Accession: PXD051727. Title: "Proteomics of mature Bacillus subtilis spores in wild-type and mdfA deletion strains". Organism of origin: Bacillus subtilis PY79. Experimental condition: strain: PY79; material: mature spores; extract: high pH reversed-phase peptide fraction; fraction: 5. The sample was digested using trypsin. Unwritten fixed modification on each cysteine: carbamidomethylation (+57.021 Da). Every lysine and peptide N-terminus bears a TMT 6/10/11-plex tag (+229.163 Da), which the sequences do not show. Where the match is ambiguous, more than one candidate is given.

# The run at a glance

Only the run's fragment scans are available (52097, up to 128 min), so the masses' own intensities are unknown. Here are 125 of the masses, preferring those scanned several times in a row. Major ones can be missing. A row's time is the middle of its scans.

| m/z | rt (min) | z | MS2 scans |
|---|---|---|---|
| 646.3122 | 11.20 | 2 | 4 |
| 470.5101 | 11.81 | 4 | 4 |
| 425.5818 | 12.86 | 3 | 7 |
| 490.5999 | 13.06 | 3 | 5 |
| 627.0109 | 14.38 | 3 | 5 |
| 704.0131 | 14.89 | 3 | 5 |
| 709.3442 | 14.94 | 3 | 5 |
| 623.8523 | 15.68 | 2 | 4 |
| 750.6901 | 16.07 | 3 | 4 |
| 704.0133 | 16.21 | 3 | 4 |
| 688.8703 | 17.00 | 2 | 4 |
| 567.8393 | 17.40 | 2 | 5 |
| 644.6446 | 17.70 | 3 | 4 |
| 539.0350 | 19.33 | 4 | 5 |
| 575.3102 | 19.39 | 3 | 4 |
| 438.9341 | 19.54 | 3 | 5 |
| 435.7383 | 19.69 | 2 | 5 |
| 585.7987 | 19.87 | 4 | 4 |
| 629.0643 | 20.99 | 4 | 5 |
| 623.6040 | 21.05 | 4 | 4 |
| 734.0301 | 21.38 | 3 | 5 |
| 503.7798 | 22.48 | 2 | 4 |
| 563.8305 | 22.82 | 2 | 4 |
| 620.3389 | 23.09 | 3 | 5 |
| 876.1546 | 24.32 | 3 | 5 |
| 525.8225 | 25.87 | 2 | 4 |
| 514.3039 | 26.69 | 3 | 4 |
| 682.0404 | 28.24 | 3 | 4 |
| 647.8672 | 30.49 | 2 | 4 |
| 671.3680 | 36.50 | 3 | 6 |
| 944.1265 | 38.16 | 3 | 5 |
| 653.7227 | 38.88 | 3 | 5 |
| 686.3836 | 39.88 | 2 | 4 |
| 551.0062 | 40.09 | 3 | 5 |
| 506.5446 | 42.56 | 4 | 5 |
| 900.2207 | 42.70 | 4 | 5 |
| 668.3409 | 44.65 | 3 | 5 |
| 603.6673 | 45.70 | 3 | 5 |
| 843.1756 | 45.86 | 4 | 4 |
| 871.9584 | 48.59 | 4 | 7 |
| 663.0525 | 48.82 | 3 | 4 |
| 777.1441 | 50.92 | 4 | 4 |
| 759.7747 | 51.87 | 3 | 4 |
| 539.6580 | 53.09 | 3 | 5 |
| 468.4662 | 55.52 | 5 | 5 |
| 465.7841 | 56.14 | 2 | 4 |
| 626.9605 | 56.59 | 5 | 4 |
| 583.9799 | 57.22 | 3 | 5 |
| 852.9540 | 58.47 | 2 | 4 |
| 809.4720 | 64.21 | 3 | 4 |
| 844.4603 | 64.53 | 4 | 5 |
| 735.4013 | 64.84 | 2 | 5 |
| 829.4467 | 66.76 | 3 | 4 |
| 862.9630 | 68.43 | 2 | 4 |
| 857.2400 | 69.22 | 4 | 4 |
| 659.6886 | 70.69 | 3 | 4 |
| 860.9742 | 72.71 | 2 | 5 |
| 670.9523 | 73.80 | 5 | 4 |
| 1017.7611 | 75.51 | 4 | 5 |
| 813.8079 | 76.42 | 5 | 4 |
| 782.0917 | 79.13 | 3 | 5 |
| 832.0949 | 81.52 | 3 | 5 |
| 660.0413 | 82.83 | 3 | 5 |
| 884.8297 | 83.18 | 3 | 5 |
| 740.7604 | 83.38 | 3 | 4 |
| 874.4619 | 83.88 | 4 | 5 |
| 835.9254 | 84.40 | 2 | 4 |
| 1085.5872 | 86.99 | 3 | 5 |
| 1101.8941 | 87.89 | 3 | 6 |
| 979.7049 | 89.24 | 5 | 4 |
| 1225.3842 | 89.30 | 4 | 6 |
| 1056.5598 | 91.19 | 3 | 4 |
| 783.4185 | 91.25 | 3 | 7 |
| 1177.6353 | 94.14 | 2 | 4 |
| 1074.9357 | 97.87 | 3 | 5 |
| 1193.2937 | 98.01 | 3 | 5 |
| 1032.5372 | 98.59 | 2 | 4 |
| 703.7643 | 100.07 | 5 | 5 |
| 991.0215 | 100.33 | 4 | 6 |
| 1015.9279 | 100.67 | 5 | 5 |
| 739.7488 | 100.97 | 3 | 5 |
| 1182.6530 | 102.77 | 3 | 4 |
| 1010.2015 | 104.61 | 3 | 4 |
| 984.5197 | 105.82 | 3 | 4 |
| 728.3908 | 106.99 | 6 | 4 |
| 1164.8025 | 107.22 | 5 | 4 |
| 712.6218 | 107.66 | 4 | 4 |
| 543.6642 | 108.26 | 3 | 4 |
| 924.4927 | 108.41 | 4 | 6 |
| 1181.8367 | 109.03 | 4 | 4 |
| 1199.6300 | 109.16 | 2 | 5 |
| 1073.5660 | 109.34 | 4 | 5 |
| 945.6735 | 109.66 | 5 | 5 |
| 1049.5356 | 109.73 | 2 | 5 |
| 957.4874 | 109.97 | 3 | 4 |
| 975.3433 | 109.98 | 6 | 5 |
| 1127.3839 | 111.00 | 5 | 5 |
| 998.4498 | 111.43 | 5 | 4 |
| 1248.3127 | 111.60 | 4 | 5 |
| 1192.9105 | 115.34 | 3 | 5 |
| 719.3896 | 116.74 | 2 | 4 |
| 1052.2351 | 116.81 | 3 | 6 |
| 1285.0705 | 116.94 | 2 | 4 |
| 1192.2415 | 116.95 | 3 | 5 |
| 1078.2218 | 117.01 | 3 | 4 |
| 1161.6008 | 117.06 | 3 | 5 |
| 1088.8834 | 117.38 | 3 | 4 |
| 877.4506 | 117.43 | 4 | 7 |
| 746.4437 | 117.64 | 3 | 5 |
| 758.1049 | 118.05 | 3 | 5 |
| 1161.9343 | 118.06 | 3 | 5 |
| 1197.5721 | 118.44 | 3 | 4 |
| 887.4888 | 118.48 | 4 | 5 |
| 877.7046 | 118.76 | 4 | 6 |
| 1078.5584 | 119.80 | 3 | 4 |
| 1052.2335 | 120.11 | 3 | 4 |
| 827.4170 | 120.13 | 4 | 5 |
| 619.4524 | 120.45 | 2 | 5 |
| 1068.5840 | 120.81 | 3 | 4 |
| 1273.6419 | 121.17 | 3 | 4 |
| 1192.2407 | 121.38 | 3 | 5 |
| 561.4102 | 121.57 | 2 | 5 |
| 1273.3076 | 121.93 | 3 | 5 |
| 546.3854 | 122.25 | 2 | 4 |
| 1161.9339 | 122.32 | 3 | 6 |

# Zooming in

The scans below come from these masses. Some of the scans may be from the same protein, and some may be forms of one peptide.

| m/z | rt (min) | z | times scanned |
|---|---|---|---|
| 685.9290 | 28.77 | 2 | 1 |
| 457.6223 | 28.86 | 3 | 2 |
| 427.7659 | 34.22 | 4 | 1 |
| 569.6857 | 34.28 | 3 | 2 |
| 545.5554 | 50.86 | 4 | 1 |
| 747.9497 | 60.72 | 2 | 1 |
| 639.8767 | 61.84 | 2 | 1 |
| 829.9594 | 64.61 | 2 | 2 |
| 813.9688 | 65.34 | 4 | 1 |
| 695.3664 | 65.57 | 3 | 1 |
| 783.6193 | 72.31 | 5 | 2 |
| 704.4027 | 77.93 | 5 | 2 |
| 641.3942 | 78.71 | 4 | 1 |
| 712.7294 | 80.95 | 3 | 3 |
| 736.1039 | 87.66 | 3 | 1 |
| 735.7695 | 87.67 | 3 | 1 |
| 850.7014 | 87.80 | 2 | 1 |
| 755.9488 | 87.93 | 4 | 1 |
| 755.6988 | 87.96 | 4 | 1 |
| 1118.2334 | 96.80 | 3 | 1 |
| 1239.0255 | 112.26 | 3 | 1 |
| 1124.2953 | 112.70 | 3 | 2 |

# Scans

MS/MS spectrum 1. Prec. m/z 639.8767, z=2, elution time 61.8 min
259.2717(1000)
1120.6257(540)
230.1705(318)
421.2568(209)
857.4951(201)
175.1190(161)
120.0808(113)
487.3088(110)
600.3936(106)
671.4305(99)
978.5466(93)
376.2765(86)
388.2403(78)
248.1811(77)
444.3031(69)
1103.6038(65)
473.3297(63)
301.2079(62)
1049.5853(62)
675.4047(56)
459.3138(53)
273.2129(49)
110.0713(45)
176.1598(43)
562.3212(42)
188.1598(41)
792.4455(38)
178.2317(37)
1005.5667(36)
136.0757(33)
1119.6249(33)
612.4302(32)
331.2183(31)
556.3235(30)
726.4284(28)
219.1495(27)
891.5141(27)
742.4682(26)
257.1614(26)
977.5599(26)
Peaks accounted for: 120.0808 (immonium F), 175.1190 (y1), 230.1705 (whole tag), 257.1614 (y2-NH3), 273.2129 (a1), 301.2079 (b1), 388.2403 (b2), 421.2568 (y3), 459.3138 (a3), 487.3088 (b3), 600.3936 (b4), 671.4305 (b5), 742.4682 (b6), 857.4951 (b7)
ID: ASVIAADFVR isolated at M+1 - firm
Protein: Uncharacterized protein YvnB (yvnB, O34986)

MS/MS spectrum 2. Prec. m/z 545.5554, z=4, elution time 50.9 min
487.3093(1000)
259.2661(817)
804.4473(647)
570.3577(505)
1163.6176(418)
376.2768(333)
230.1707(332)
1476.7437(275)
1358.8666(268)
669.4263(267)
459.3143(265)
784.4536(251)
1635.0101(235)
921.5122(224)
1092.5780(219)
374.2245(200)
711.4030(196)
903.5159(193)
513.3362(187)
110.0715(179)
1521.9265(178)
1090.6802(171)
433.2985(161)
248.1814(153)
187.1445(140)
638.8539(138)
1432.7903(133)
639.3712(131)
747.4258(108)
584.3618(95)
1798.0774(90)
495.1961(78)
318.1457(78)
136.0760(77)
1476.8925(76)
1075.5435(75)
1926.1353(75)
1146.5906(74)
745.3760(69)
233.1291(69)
Peaks accounted for: 110.0715 (immonium H), 136.0760 (immonium Y), 230.1707 (whole tag), 318.1457 (int PYG), 374.2245 (b2), 376.2768 (y1), 459.3143 (a3), 487.3093 (b3), 513.3362 (y2), 570.3577 (y3), 584.3618 (b4), 638.8539 (y10^2+), 669.4263 (y4), 747.4258 (b5), 784.4536 (y5), 804.4473 (b6), 903.5159 (b7), 921.5122 (y6), 1075.5435 (y8-NH3), 1092.5780 (y8), 1146.5906 (y9-NH3), 1163.6176 (y9), 1432.7903 (y12)
ID: SGIPYGVLAGNHDVGHK - firm
Protein: Uncharacterized protein YvnB (yvnB, O34986)

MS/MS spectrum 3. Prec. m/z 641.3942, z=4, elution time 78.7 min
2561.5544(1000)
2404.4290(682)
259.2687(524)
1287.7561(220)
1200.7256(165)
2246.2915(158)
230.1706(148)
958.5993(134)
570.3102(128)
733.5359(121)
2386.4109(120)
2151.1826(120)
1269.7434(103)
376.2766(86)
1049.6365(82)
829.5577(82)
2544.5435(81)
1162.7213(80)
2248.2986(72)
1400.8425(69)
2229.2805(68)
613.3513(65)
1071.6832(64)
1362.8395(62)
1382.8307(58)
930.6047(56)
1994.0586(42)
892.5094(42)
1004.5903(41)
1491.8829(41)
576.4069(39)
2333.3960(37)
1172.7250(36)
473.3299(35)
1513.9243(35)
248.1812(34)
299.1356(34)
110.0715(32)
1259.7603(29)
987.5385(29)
Peaks accounted for: 230.1706 (whole tag), 376.2766 (y1), 733.5359 (y2), 829.5577 (b3), 930.6047 (a4), 958.5993 (b4), 1049.6365 (y5), 1071.6832 (b5), 1162.7213 (y6), 1172.7250 (a6), 1200.7256 (b6), 1259.7603 (a7), 1269.7434 (b7-H2O), 1287.7561 (b7), 1362.8395 (y8), 1382.8307 (b8-H2O), 1400.8425 (b8), 1491.8829 (y9), 1513.9243 (b9)
ID: KIEELESILSNDKK - firm
Protein: DNA topoisomerase 4 subunit A (parC, Q45066)

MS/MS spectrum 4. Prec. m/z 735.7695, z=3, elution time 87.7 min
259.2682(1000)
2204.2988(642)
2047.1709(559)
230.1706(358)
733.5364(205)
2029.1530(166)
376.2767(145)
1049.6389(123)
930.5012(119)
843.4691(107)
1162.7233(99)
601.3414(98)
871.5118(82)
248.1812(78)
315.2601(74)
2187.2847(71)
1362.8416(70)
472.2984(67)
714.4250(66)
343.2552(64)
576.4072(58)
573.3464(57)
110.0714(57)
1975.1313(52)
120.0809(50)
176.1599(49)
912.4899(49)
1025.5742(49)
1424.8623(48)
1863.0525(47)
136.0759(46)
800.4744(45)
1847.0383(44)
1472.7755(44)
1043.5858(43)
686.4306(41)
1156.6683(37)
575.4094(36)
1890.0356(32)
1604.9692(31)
Compared with scan 3, this peptide measures about 357.26 Da lighter. Shared peaks include that scan's y1, y2, y5, y6 and y8. Moved by the same mass: scan 3's b3 to 472.2984 (b2 here), b4 to 601.3414 (b3 here), b5 to 714.4250 (b4 here), b6 to 843.4691 (b5 here), b7 to 930.5012 (b6 here).
Peaks accounted for: 230.1706 (whole tag), 315.2601 (a1), 343.2552 (b1), 376.2767 (y1), 472.2984 (b2), 573.3464 (a3), 601.3414 (b3), 686.4306 (a4), 714.4250 (b4), 733.5364 (y2), 843.4691 (b5), 912.4899 (b6-H2O), 930.5012 (b6), 1025.5742 (b7-H2O), 1043.5858 (b7), 1049.6389 (y5), 1156.6683 (b8), 1162.7233 (y6), 1362.8416 (y8), 1472.7755 (b11), 1604.9692 (y10), 1863.0525 (y12)
ID: IEELESILSNDKK - firm
Protein: DNA topoisomerase 4 subunit A (parC, Q45066)

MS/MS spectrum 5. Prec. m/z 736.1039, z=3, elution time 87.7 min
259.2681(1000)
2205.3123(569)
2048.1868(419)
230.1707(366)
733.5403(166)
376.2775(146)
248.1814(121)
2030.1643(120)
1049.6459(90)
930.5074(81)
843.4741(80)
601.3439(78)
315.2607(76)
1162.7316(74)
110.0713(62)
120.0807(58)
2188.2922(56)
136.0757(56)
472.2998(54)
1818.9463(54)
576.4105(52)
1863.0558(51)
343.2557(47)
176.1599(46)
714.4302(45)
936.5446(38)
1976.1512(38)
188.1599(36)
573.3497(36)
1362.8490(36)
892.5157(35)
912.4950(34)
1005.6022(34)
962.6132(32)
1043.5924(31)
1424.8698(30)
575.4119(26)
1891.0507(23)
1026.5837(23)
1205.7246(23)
Peaks accounted for: 230.1707 (whole tag), 315.2607 (a1), 343.2557 (b1), 376.2775 (y1), 472.2998 (b2), 573.3497 (a3), 601.3439 (b3), 714.4302 (b4), 733.5403 (y2), 843.4741 (b5), 912.4950 (b6-H2O), 930.5074 (b6), 962.6132 (y4), 1043.5924 (b7), 1049.6459 (y5), 1162.7316 (y6), 1362.8490 (y8), 1863.0558 (y12), 2205.3123 (prec)
ID: IEELESILSNDKK isolated at M+1 - firm
Protein: DNA topoisomerase 4 subunit A (parC, Q45066)

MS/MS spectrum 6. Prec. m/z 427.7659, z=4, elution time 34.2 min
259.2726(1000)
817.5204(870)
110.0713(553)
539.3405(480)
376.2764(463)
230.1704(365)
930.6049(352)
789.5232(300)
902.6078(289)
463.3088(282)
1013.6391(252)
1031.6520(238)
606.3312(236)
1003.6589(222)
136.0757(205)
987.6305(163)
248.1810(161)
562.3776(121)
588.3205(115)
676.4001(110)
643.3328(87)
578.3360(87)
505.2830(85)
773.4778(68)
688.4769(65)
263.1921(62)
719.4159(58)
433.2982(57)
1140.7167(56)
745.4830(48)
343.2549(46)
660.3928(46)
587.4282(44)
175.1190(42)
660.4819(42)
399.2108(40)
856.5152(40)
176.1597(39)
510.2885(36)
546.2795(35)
Peaks accounted for: 110.0713 (immonium H), 136.0757 (immonium Y), 230.1704 (whole tag), 376.2764 (y1), 510.2885 (y6^2+), 539.3405 (y2), 587.4282 (b1), 660.4819 (a2), 676.4001 (y3), 688.4769 (b2), 789.5232 (a3), 817.5204 (b3), 902.6078 (a4), 930.6049 (b4), 1003.6589 (a5), 1013.6391 (b5-H2O), 1031.6520 (b5)
ID: KTELTHYK isolated at M+1 - firm
Protein: DNA topoisomerase 4 subunit A (parC, Q45066)

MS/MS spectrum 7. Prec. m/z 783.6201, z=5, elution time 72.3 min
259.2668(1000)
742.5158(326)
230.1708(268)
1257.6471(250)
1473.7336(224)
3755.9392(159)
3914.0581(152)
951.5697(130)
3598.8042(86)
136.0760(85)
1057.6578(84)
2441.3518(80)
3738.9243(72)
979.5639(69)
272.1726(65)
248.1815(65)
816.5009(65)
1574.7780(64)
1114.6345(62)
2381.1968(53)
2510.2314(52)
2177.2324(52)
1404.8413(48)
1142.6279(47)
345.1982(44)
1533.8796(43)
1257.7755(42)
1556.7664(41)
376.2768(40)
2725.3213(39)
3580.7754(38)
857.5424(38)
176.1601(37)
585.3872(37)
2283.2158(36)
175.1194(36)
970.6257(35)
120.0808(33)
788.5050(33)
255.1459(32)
Peaks accounted for: 120.0808 (immonium F), 136.0760 (immonium Y), 175.1194 (y1), 230.1708 (whole tag), 255.1459 (y2-NH3), 272.1726 (y2), 345.1982 (b1), 742.5158 (y4), 788.5050 (a3), 816.5009 (b3), 857.5424 (y5), 951.5697 (a4), 970.6257 (y6), 979.5639 (b4), 1057.6578 (y7), 1114.6345 (a5), 1142.6279 (b5), 1257.6471 (b6), 1257.7755 (y9), 1404.8413 (y10), 1473.7336 (b8), 1533.8796 (y11), 1556.7664 (b9-H2O), 1574.7780 (b9), 2177.2324 (y15), 2381.1968 (b14), 2441.3518 (y17), 2510.2314 (b15), 3914.0581 (prec)
ID: DKNYYDTDTYGNKDEFSLSLDLKPR - firm
Protein: Uncharacterized protein YvnB (yvnB, O34986)

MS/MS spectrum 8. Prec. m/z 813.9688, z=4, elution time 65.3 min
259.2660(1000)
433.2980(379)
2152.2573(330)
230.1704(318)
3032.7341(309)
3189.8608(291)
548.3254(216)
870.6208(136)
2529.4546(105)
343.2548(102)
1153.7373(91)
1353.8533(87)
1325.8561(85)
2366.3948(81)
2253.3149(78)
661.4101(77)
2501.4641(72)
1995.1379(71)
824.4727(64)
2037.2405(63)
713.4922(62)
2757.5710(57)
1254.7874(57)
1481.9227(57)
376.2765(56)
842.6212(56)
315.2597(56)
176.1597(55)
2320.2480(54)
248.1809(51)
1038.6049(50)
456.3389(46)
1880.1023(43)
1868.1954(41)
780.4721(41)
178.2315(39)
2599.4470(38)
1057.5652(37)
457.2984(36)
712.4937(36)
Peaks accounted for: 230.1704 (whole tag), 315.2597 (a1), 343.2548 (b1), 376.2765 (y1), 433.2980 (y2), 456.3389 (b2), 842.6212 (a4), 870.6208 (b4), 1153.7373 (b7), 1254.7874 (b8), 1325.8561 (a9), 1353.8533 (b9), 1481.9227 (b10), 2037.2405 (b13-CH4SO), 2152.2573 (b14-CH4SO), 2253.3149 (b15-CH4SO), 2366.3948 (b16-CH4SO), 2529.4546 (b17-CH4SO)
ID: LIGKPGETVQM[+15.9949]KDDTLYINGK - good
Protein: Signal peptidase I T (sipT, P71013)

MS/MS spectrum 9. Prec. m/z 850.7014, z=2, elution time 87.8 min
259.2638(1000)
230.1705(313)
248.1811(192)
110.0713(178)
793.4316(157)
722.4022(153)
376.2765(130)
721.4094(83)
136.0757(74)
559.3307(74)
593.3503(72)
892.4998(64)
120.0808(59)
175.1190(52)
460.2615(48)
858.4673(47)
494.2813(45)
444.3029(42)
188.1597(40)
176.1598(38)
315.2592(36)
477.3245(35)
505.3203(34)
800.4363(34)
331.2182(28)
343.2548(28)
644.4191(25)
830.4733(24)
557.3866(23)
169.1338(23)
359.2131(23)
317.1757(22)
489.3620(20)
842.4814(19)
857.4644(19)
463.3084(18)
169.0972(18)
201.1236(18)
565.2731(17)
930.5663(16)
Peaks accounted for: none made
ID: unassigned

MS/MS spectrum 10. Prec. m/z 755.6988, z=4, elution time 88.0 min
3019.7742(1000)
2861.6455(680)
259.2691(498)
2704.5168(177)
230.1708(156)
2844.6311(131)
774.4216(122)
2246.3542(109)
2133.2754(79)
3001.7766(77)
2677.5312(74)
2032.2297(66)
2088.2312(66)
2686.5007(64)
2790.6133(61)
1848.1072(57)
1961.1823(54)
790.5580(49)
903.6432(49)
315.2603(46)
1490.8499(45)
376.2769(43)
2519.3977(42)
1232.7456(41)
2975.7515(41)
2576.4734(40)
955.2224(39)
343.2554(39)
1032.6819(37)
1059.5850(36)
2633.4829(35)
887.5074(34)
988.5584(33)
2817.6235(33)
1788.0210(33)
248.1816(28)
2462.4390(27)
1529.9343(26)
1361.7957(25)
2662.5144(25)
Peaks accounted for: 230.1708 (whole tag), 315.2603 (a1), 343.2554 (b1), 376.2769 (y1), 774.4216 (b5), 790.5580 (y3), 887.5074 (b6), 903.6432 (y4), 988.5584 (b7), 1032.6819 (y5), 1059.5850 (b8), 1361.7957 (y8), 1490.8499 (y9), 1529.9343 (b10), 1788.0210 (b12), 1848.1072 (y10), 1961.1823 (y11), 2032.2297 (y12), 2133.2754 (y13), 2246.3542 (y14), 2462.4390 (y16), 2576.4734 (y17), 2677.5312 (y18), 3019.7742 (prec)
ID: LTNTDITALKEEAEELGKK - firm
Protein: DNA topoisomerase 4 subunit A (parC, Q45066)

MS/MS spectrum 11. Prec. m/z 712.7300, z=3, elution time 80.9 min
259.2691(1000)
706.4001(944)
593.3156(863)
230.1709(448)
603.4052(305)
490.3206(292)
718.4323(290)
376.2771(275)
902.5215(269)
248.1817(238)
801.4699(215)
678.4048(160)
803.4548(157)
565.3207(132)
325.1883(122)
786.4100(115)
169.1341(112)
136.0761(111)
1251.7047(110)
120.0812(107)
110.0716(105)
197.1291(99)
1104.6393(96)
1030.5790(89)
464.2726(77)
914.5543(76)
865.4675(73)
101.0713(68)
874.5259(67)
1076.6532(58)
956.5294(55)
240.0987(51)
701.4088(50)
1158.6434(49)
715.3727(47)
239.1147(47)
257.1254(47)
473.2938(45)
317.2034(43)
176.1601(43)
Peaks accounted for: 101.0713 (immonium Q), 120.0812 (immonium F), 169.1341 (int PV-CO), 197.1291 (int PV), 230.1709 (whole tag), 257.1254 (int QQ), 317.2034 (b1), 325.1883 (int PVQ), 376.2771 (y1), 464.2726 (b2), 473.2938 (y2-NH3), 490.3206 (y2), 565.3207 (a3), 593.3156 (b3), 603.4052 (y3), 678.4048 (a4), 701.4088 (y4-NH3), 706.4001 (b4), 718.4323 (y4), 801.4699 (y5-CH4SO), 803.4548 (b5), 865.4675 (y5), 874.5259 (a6), 902.5215 (b6), 914.5543 (y6-CH4SO), 1030.5790 (b7), 1158.6434 (b8)
ID: SFEIPVQQLM[+15.9949]N[+0.9840]LNK - firm
Protein: Uncharacterized protein YkzQ (ykzQ, C0H403)

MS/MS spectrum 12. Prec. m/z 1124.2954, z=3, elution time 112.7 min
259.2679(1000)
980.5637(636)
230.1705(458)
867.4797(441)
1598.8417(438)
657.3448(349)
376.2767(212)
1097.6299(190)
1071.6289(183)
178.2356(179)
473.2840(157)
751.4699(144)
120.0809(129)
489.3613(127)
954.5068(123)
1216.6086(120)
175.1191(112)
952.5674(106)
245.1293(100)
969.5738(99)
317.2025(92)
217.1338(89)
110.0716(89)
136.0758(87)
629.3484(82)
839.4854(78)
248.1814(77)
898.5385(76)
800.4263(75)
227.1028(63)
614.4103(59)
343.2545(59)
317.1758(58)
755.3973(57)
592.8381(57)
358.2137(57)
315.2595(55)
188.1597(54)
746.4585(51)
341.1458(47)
Peaks accounted for: 110.0716 (immonium H), 120.0809 (immonium F), 230.1705 (whole tag), 315.2595 (a1), 343.2545 (b1), 376.2767 (y1), 489.3613 (y2), 592.8381 (b9^2+), 614.4103 (b4), 746.4585 (y5), 751.4699 (b5), 898.5385 (b6), 969.5738 (b7), 1071.6289 (y8), 1097.6299 (b8), 1598.8417 (b13)
ID: IGITHFAQSELGDIVFVELPEVGAEIK isolated at M+1 - firm
Protein: Glycine cleavage system H protein (gcvH, O32174)

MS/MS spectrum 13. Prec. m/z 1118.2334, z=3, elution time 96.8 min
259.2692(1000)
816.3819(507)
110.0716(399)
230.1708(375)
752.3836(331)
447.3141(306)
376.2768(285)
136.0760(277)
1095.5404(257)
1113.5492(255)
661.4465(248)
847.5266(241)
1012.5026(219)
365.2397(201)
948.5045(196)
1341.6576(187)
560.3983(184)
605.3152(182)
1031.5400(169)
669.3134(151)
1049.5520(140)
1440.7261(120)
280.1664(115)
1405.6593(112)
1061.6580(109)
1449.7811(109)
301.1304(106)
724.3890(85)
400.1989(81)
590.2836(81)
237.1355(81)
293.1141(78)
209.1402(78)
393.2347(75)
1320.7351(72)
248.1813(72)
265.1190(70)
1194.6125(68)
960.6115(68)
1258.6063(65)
Peaks accounted for: 110.0716 (immonium H), 136.0760 (immonium Y), 209.1402 (int HV-CO), 230.1708 (whole tag), 237.1355 (int HV), 265.1190 (int TY), 293.1141 (int YE), 301.1304 (int YH), 365.2397 (a1), 376.2768 (y1), 393.2347 (b1), 400.1989 (int VYH), 447.3141 (y2), 560.3983 (y3), 590.2836 (int PVTYE), 605.3152 (b3-CH4SO), 661.4465 (y4), 669.3134 (b3), 752.3836 (b4-CH4SO), 816.3819 (b4), 847.5266 (y5), 948.5045 (b6-CH4SO), 960.6115 (y6), 1012.5026 (b6), 1049.5520 (b7-CH4SO), 1061.6580 (y7), 1095.5404 (b7-H2O), 1113.5492 (b7), 1258.6063 (b8-H2O), 1320.7351 (y10), 1341.6576 (b9-CH4SO), 1405.6593 (b9), 1440.7261 (b10-CH4SO), 1449.7811 (y11)
ID: YM[+15.9949]EFPVTYEVYHVESGDTLWTIAK - firm
Protein: Uncharacterized protein YkzQ (ykzQ, C0H403)

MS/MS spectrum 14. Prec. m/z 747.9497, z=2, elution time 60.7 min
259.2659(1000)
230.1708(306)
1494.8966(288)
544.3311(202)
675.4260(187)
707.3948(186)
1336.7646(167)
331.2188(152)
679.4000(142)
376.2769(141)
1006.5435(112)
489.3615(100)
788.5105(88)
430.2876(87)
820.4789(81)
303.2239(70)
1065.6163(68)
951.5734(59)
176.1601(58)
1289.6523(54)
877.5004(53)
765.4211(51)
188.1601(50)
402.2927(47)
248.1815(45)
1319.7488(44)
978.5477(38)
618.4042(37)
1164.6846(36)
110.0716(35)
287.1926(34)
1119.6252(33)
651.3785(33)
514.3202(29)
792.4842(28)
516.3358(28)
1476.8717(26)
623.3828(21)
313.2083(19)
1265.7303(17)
Peaks accounted for: 230.1708 (whole tag), 303.2239 (a1), 331.2188 (b1), 376.2769 (y1), 402.2927 (a2), 430.2876 (b2), 489.3615 (y2), 516.3358 (a3), 544.3311 (b3), 618.4042 (y3), 675.4260 (y4), 679.4000 (a4), 707.3948 (b4), 788.5105 (y5), 792.4842 (a5), 820.4789 (b5), 877.5004 (b6), 951.5734 (y6), 978.5477 (a7), 1006.5435 (b7), 1065.6163 (y7), 1119.6252 (b8), 1164.6846 (y8), 1494.8966 (prec)
ID: TVNYIGELK - firm
Protein: Signal peptidase I T (sipT, P71013)

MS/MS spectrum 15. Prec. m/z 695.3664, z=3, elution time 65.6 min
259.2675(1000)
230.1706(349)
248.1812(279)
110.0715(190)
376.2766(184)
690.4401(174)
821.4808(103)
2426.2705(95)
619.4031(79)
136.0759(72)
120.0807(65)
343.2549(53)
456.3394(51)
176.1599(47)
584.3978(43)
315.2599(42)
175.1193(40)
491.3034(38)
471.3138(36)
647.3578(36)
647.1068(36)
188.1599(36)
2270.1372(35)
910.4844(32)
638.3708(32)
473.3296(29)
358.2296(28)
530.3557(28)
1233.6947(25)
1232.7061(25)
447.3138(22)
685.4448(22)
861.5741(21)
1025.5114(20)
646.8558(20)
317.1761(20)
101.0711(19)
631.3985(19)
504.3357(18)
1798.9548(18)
Peaks accounted for: 110.0715 (immonium H), 120.0807 (immonium F), 136.0759 (immonium Y), 230.1706 (whole tag), 315.2599 (a1), 343.2549 (b1), 376.2766 (y1), 456.3394 (b2), 491.3034 (y2), 619.4031 (b3), 638.3708 (y3), 690.4401 (b4), 821.4808 (b5), 910.4844 (y6), 1025.5114 (y7)
ID: ILYAMHTDGNTFDK - firm
Protein: DNA topoisomerase 4 subunit A (parC, Q45066)

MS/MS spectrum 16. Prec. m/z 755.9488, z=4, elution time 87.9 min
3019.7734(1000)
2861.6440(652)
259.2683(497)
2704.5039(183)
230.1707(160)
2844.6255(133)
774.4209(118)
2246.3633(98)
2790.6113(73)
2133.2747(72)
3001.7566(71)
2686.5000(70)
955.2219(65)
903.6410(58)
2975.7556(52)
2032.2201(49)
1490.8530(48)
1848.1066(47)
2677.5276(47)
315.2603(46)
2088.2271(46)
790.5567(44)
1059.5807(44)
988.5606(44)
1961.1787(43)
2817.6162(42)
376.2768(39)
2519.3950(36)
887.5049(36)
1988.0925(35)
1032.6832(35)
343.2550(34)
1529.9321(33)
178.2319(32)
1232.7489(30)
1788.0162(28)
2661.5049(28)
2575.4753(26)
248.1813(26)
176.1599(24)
Peaks accounted for: 230.1707 (whole tag), 315.2603 (a1), 343.2550 (b1), 376.2768 (y1), 774.4209 (b5), 790.5567 (y3), 887.5049 (b6), 903.6410 (y4), 988.5606 (b7), 1032.6832 (y5), 1059.5807 (b8), 1490.8530 (y9), 1529.9321 (b10), 1788.0162 (b12), 1848.1066 (y10), 1961.1787 (y11), 1988.0925 (b14), 2032.2201 (y12), 2133.2747 (y13), 2246.3633 (y14), 2677.5276 (y18), 3019.7734 (prec)
ID: LTNTDITALKEEAEELGKK isolated at M+1 - firm
Protein: DNA topoisomerase 4 subunit A (parC, Q45066)

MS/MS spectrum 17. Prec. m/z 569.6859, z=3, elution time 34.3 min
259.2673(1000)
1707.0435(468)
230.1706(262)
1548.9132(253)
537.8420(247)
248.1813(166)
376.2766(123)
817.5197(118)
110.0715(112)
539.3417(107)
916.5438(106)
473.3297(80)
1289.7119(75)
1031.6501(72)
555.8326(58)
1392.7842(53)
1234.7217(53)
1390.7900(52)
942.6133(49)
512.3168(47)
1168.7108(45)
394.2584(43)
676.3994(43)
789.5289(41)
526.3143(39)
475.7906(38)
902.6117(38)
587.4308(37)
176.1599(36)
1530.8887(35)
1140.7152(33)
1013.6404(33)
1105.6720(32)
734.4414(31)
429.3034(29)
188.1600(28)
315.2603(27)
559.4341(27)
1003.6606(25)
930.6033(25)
Peaks accounted for: 110.0715 (immonium H), 230.1706 (whole tag), 376.2766 (y1), 539.3417 (y2), 559.4341 (a1), 587.4308 (b1), 676.3994 (y3), 789.5289 (a3), 817.5197 (b3), 902.6117 (a4), 930.6033 (b4), 1003.6606 (a5), 1013.6404 (b5-H2O), 1031.6501 (b5), 1140.7152 (a6), 1168.7108 (b6), 1707.0435 (prec)
ID: KTELTHYK - firm
Protein: DNA topoisomerase 4 subunit A (parC, Q45066)

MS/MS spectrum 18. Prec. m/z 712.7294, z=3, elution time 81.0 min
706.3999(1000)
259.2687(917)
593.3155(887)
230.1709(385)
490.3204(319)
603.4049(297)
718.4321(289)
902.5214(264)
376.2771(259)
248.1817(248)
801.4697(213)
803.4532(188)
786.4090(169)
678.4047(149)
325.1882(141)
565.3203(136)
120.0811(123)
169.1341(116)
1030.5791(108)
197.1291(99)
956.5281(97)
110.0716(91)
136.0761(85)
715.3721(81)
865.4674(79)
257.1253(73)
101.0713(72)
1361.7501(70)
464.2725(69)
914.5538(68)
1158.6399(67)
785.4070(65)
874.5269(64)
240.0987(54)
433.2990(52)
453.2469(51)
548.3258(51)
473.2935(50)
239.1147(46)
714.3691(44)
The same precursor as scan 11 and at about the same time. The peaks in common include that scan's b6, b7, b8, y1, y2, y3, y4 and y5.
Peaks accounted for: 101.0713 (immonium Q), 120.0811 (immonium F), 169.1341 (int PV-CO), 197.1291 (int PV), 230.1709 (whole tag), 257.1253 (int QQ), 325.1882 (int PVQ), 376.2771 (y1), 453.2469 (int PVQQ), 464.2725 (b2), 473.2935 (y2-NH3), 490.3204 (y2), 565.3203 (a3), 593.3155 (b3), 603.4049 (y3), 678.4047 (a4), 706.3999 (b4), 718.4321 (y4), 801.4697 (y5-CH4SO), 803.4532 (b5), 865.4674 (y5), 874.5269 (a6), 902.5214 (b6), 914.5538 (y6-CH4SO), 1030.5791 (b7), 1158.6399 (b8)
ID: SFEIPVQQLM[+15.9949]N[+0.9840]LNK - firm
Protein: Uncharacterized protein YkzQ (ykzQ, C0H403)

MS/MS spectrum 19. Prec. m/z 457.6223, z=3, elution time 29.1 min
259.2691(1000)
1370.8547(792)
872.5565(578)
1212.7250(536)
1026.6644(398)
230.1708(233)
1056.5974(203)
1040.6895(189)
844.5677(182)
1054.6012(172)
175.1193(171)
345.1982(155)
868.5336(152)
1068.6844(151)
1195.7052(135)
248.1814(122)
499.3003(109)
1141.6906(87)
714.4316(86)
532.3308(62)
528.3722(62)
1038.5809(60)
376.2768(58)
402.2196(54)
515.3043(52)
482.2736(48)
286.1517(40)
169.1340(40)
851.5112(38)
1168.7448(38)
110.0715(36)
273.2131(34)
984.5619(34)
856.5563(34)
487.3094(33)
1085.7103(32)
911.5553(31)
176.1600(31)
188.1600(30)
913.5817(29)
Peaks accounted for: 175.1193 (y1), 230.1708 (whole tag), 286.1517 (y2-NH3), 345.1982 (b1), 402.2196 (b2), 482.2736 (y4-NH3), 487.3094 (a3), 499.3003 (y4), 515.3043 (b3), 528.3722 (int GLK), 844.5677 (a4), 856.5563 (y5), 872.5565 (b4), 1026.6644 (y7), 1040.6895 (a6), 1068.6844 (b6), 1370.8547 (prec)
ID: DGLKPVQR - firm
Protein: DNA topoisomerase 4 subunit A (parC, Q45066)

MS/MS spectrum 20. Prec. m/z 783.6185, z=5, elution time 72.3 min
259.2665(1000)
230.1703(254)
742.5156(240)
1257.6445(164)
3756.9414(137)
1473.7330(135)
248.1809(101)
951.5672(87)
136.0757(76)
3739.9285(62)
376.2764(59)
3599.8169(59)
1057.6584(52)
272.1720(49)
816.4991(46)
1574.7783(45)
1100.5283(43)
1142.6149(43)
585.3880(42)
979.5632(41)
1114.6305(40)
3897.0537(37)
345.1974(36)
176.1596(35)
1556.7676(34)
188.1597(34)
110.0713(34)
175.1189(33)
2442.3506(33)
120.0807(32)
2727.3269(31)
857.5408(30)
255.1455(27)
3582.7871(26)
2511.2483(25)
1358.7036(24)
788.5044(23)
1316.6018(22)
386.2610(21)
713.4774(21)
Same precursor as scan 7 and at about the same time. Recurring here: scan 7's b6, b8, b9, y1, y2, y4, y5 and y7.
Peaks accounted for: 120.0807 (immonium F), 136.0757 (immonium Y), 175.1189 (y1), 230.1703 (whole tag), 255.1455 (y2-NH3), 272.1720 (y2), 345.1974 (b1), 742.5156 (y4), 788.5044 (a3), 816.4991 (b3), 857.5408 (y5), 951.5672 (a4), 979.5632 (b4), 1057.6584 (y7), 1257.6445 (b6), 1358.7036 (b7), 1473.7330 (b8), 1556.7676 (b9-H2O), 1574.7783 (b9), 2727.3269 (b17-NH3), 3739.9285 (b24)
ID: DKNYYDTDTYGNKDEFSLSLDLKPR - firm
Protein: Uncharacterized protein YvnB (yvnB, O34986)

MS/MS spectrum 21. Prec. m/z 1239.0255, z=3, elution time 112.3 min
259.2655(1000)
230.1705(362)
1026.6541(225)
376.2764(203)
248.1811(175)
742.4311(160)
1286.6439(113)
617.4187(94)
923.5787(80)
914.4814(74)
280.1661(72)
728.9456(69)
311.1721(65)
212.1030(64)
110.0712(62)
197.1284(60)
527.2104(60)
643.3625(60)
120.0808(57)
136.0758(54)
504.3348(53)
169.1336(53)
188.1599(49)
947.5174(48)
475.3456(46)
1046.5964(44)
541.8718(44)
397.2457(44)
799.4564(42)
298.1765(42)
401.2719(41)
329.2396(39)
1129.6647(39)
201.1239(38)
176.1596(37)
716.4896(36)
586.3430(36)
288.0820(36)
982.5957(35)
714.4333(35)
Peaks accounted for: 110.0712 (immonium H), 120.0808 (immonium F), 230.1705 (whole tag), 329.2396 (b1), 376.2764 (y1), 475.3456 (y2), 527.2104 (int PANED), 586.3430 (b3), 643.3625 (b4), 714.4333 (a5), 742.4311 (b5), 799.4564 (b6), 914.4814 (b7), 923.5787 (y6), 1286.6439 (b11)
ID: VQEGVGDGSLDIGVVVLPANEDIFHSFTIVK isolated at M+2 - good; VQEGVGDGSLDIGVVVLPAN[+0.9840]EDIFHSFTIVK isolated at M+1 - speculative
Protein: Uncharacterized HTH-type transcriptional regulator YwbI (ywbI, P39592)

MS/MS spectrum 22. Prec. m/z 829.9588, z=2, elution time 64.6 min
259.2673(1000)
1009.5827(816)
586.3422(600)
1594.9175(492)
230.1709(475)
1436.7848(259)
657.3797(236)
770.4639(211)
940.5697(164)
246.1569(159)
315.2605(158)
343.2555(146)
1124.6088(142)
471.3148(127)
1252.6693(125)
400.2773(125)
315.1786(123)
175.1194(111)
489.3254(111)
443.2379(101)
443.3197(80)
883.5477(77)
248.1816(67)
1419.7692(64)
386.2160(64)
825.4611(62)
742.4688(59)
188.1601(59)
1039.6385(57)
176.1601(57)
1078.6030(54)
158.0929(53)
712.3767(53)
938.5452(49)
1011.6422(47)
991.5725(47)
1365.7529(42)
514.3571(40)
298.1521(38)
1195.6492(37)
Peaks accounted for: none made
ID: unknown

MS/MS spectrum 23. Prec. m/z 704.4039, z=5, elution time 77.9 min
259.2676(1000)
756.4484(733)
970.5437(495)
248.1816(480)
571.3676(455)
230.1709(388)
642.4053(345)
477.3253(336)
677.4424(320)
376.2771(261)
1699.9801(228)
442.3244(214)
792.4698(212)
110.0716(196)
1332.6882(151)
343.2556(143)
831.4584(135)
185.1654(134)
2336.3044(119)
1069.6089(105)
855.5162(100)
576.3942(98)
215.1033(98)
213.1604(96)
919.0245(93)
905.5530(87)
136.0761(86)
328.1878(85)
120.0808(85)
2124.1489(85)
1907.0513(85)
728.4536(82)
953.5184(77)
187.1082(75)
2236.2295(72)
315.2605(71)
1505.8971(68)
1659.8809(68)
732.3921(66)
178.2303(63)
Peaks accounted for: none made
ID: no peptide assigned

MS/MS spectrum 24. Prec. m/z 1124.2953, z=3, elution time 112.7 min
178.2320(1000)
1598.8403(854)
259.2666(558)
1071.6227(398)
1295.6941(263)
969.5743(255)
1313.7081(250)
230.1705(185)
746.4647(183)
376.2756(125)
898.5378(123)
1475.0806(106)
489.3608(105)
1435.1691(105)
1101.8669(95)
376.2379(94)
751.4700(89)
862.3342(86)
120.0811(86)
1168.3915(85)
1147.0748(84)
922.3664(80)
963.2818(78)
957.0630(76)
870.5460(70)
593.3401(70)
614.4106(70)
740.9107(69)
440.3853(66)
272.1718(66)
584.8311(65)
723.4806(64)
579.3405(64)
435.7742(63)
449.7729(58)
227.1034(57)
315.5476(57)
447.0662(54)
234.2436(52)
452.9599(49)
Peaks accounted for: 120.0811 (immonium F), 227.1034 (int PE), 230.1705 (whole tag), 376.2379 (b5^2+), 376.2756 (y1), 449.7729 (b6^2+), 489.3608 (y2), 614.4106 (b4), 746.4647 (y5), 751.4700 (b5), 870.5460 (a6), 898.5378 (b6), 969.5743 (b7), 1071.6227 (y8), 1295.6941 (b10-H2O), 1313.7081 (b10), 1598.8403 (b13)
ID: IGITHFAQSELGDIVFVELPEVGAEIK isolated at M+1 - good
Protein: Glycine cleavage system H protein (gcvH, O32174)

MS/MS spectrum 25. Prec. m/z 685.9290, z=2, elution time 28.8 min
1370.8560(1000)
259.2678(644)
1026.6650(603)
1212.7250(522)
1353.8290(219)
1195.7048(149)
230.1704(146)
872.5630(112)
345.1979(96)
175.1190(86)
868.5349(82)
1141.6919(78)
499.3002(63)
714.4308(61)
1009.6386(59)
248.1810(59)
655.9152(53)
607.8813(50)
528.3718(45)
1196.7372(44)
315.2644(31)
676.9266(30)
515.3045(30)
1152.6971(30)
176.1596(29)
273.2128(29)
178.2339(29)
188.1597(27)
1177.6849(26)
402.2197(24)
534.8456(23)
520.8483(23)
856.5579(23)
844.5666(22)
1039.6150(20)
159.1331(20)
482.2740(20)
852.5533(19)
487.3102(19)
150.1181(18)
Same neutral mass as scan 19, at another charge and at about the same time. The peaks in common include that scan's b1, b2, b3, b4, y1, y4, y5 and y7.
Peaks accounted for: 175.1190 (y1), 230.1704 (whole tag), 345.1979 (b1), 402.2197 (b2), 482.2740 (y4-NH3), 487.3102 (a3), 499.3002 (y4), 515.3045 (b3), 528.3718 (int GLK), 534.8456 (b6^2+), 676.9266 (prec-H2O^2+), 844.5666 (a4), 856.5579 (y5), 872.5630 (b4), 1009.6386 (y7-NH3), 1026.6650 (y7), 1196.7372 (b7), 1370.8560 (prec)
ID: DGLKPVQR - firm
Protein: DNA topoisomerase 4 subunit A (parC, Q45066)

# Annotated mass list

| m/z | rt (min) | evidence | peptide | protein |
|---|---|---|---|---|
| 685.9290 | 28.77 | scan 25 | DGLKPVQR | parC |
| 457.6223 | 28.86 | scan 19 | DGLKPVQR | parC |
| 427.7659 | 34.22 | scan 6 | KTELTHYK isolated at M+1 | parC |
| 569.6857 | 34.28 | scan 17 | KTELTHYK | parC |
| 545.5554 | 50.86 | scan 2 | SGIPYGVLAGNHDVGHK | yvnB |
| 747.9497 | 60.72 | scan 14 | TVNYIGELK | sipT |
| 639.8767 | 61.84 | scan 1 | ASVIAADFVR isolated at M+1 | yvnB |
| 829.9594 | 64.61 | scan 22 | unlabelled | - |
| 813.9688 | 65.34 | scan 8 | LIGKPGETVQM[+15.9949]KDDTLYINGK | sipT |
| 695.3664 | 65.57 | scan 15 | ILYAMHTDGNTFDK | parC |
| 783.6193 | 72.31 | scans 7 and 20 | DKNYYDTDTYGNKDEFSLSLDLKPR | yvnB |
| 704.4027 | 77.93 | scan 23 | unlabelled | - |
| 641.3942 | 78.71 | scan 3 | KIEELESILSNDKK | parC |
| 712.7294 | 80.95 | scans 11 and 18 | SFEIPVQQLM[+15.9949]N[+0.9840]LNK | ykzQ |
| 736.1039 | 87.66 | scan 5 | IEELESILSNDKK isolated at M+1 | parC |
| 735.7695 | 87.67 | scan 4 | IEELESILSNDKK | parC |
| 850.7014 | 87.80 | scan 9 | unlabelled | - |
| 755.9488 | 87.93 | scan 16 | LTNTDITALKEEAEELGKK isolated at M+1 | parC |
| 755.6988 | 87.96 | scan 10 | LTNTDITALKEEAEELGKK | parC |
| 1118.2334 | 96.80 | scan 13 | YM[+15.9949]EFPVTYEVYHVESGDTLWTIAK | ykzQ |
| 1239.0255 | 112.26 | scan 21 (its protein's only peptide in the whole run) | VQEGVGDGSLDIGVVVLPANEDIFHSFTIVK isolated at M+2 | ywbI (rests on one peptide) |
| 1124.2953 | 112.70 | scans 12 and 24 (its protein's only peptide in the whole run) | IGITHFAQSELGDIVFVELPEVGAEIK isolated at M+1 | gcvH (rests on one peptide) |

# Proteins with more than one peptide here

- Scans 1, 2, 7 and 20: 3 peptides of Uncharacterized protein YvnB (yvnB, O34986). These scans cover residues 892-901, 987-1003 and 1178-1202 of its 1289 residues.
- Scans 3, 4, 5, 6, 10, 15, 16, 17, 19 and 25: 6 peptides of DNA topoisomerase 4 subunit A (parC, Q45066). These scans cover residues 38-45, 47-60, 430-461 and 618-625 of its 806 residues.
- Scans 8 and 14: 2 peptides of Signal peptidase I T (sipT, P71013). These scans cover residues 67-75 and 95-115 of its 193 residues.
- Scans 11, 13 and 18: 2 peptides of Uncharacterized protein YkzQ (ykzQ, C0H403). These scans cover residues 21-58 of its 75 residues.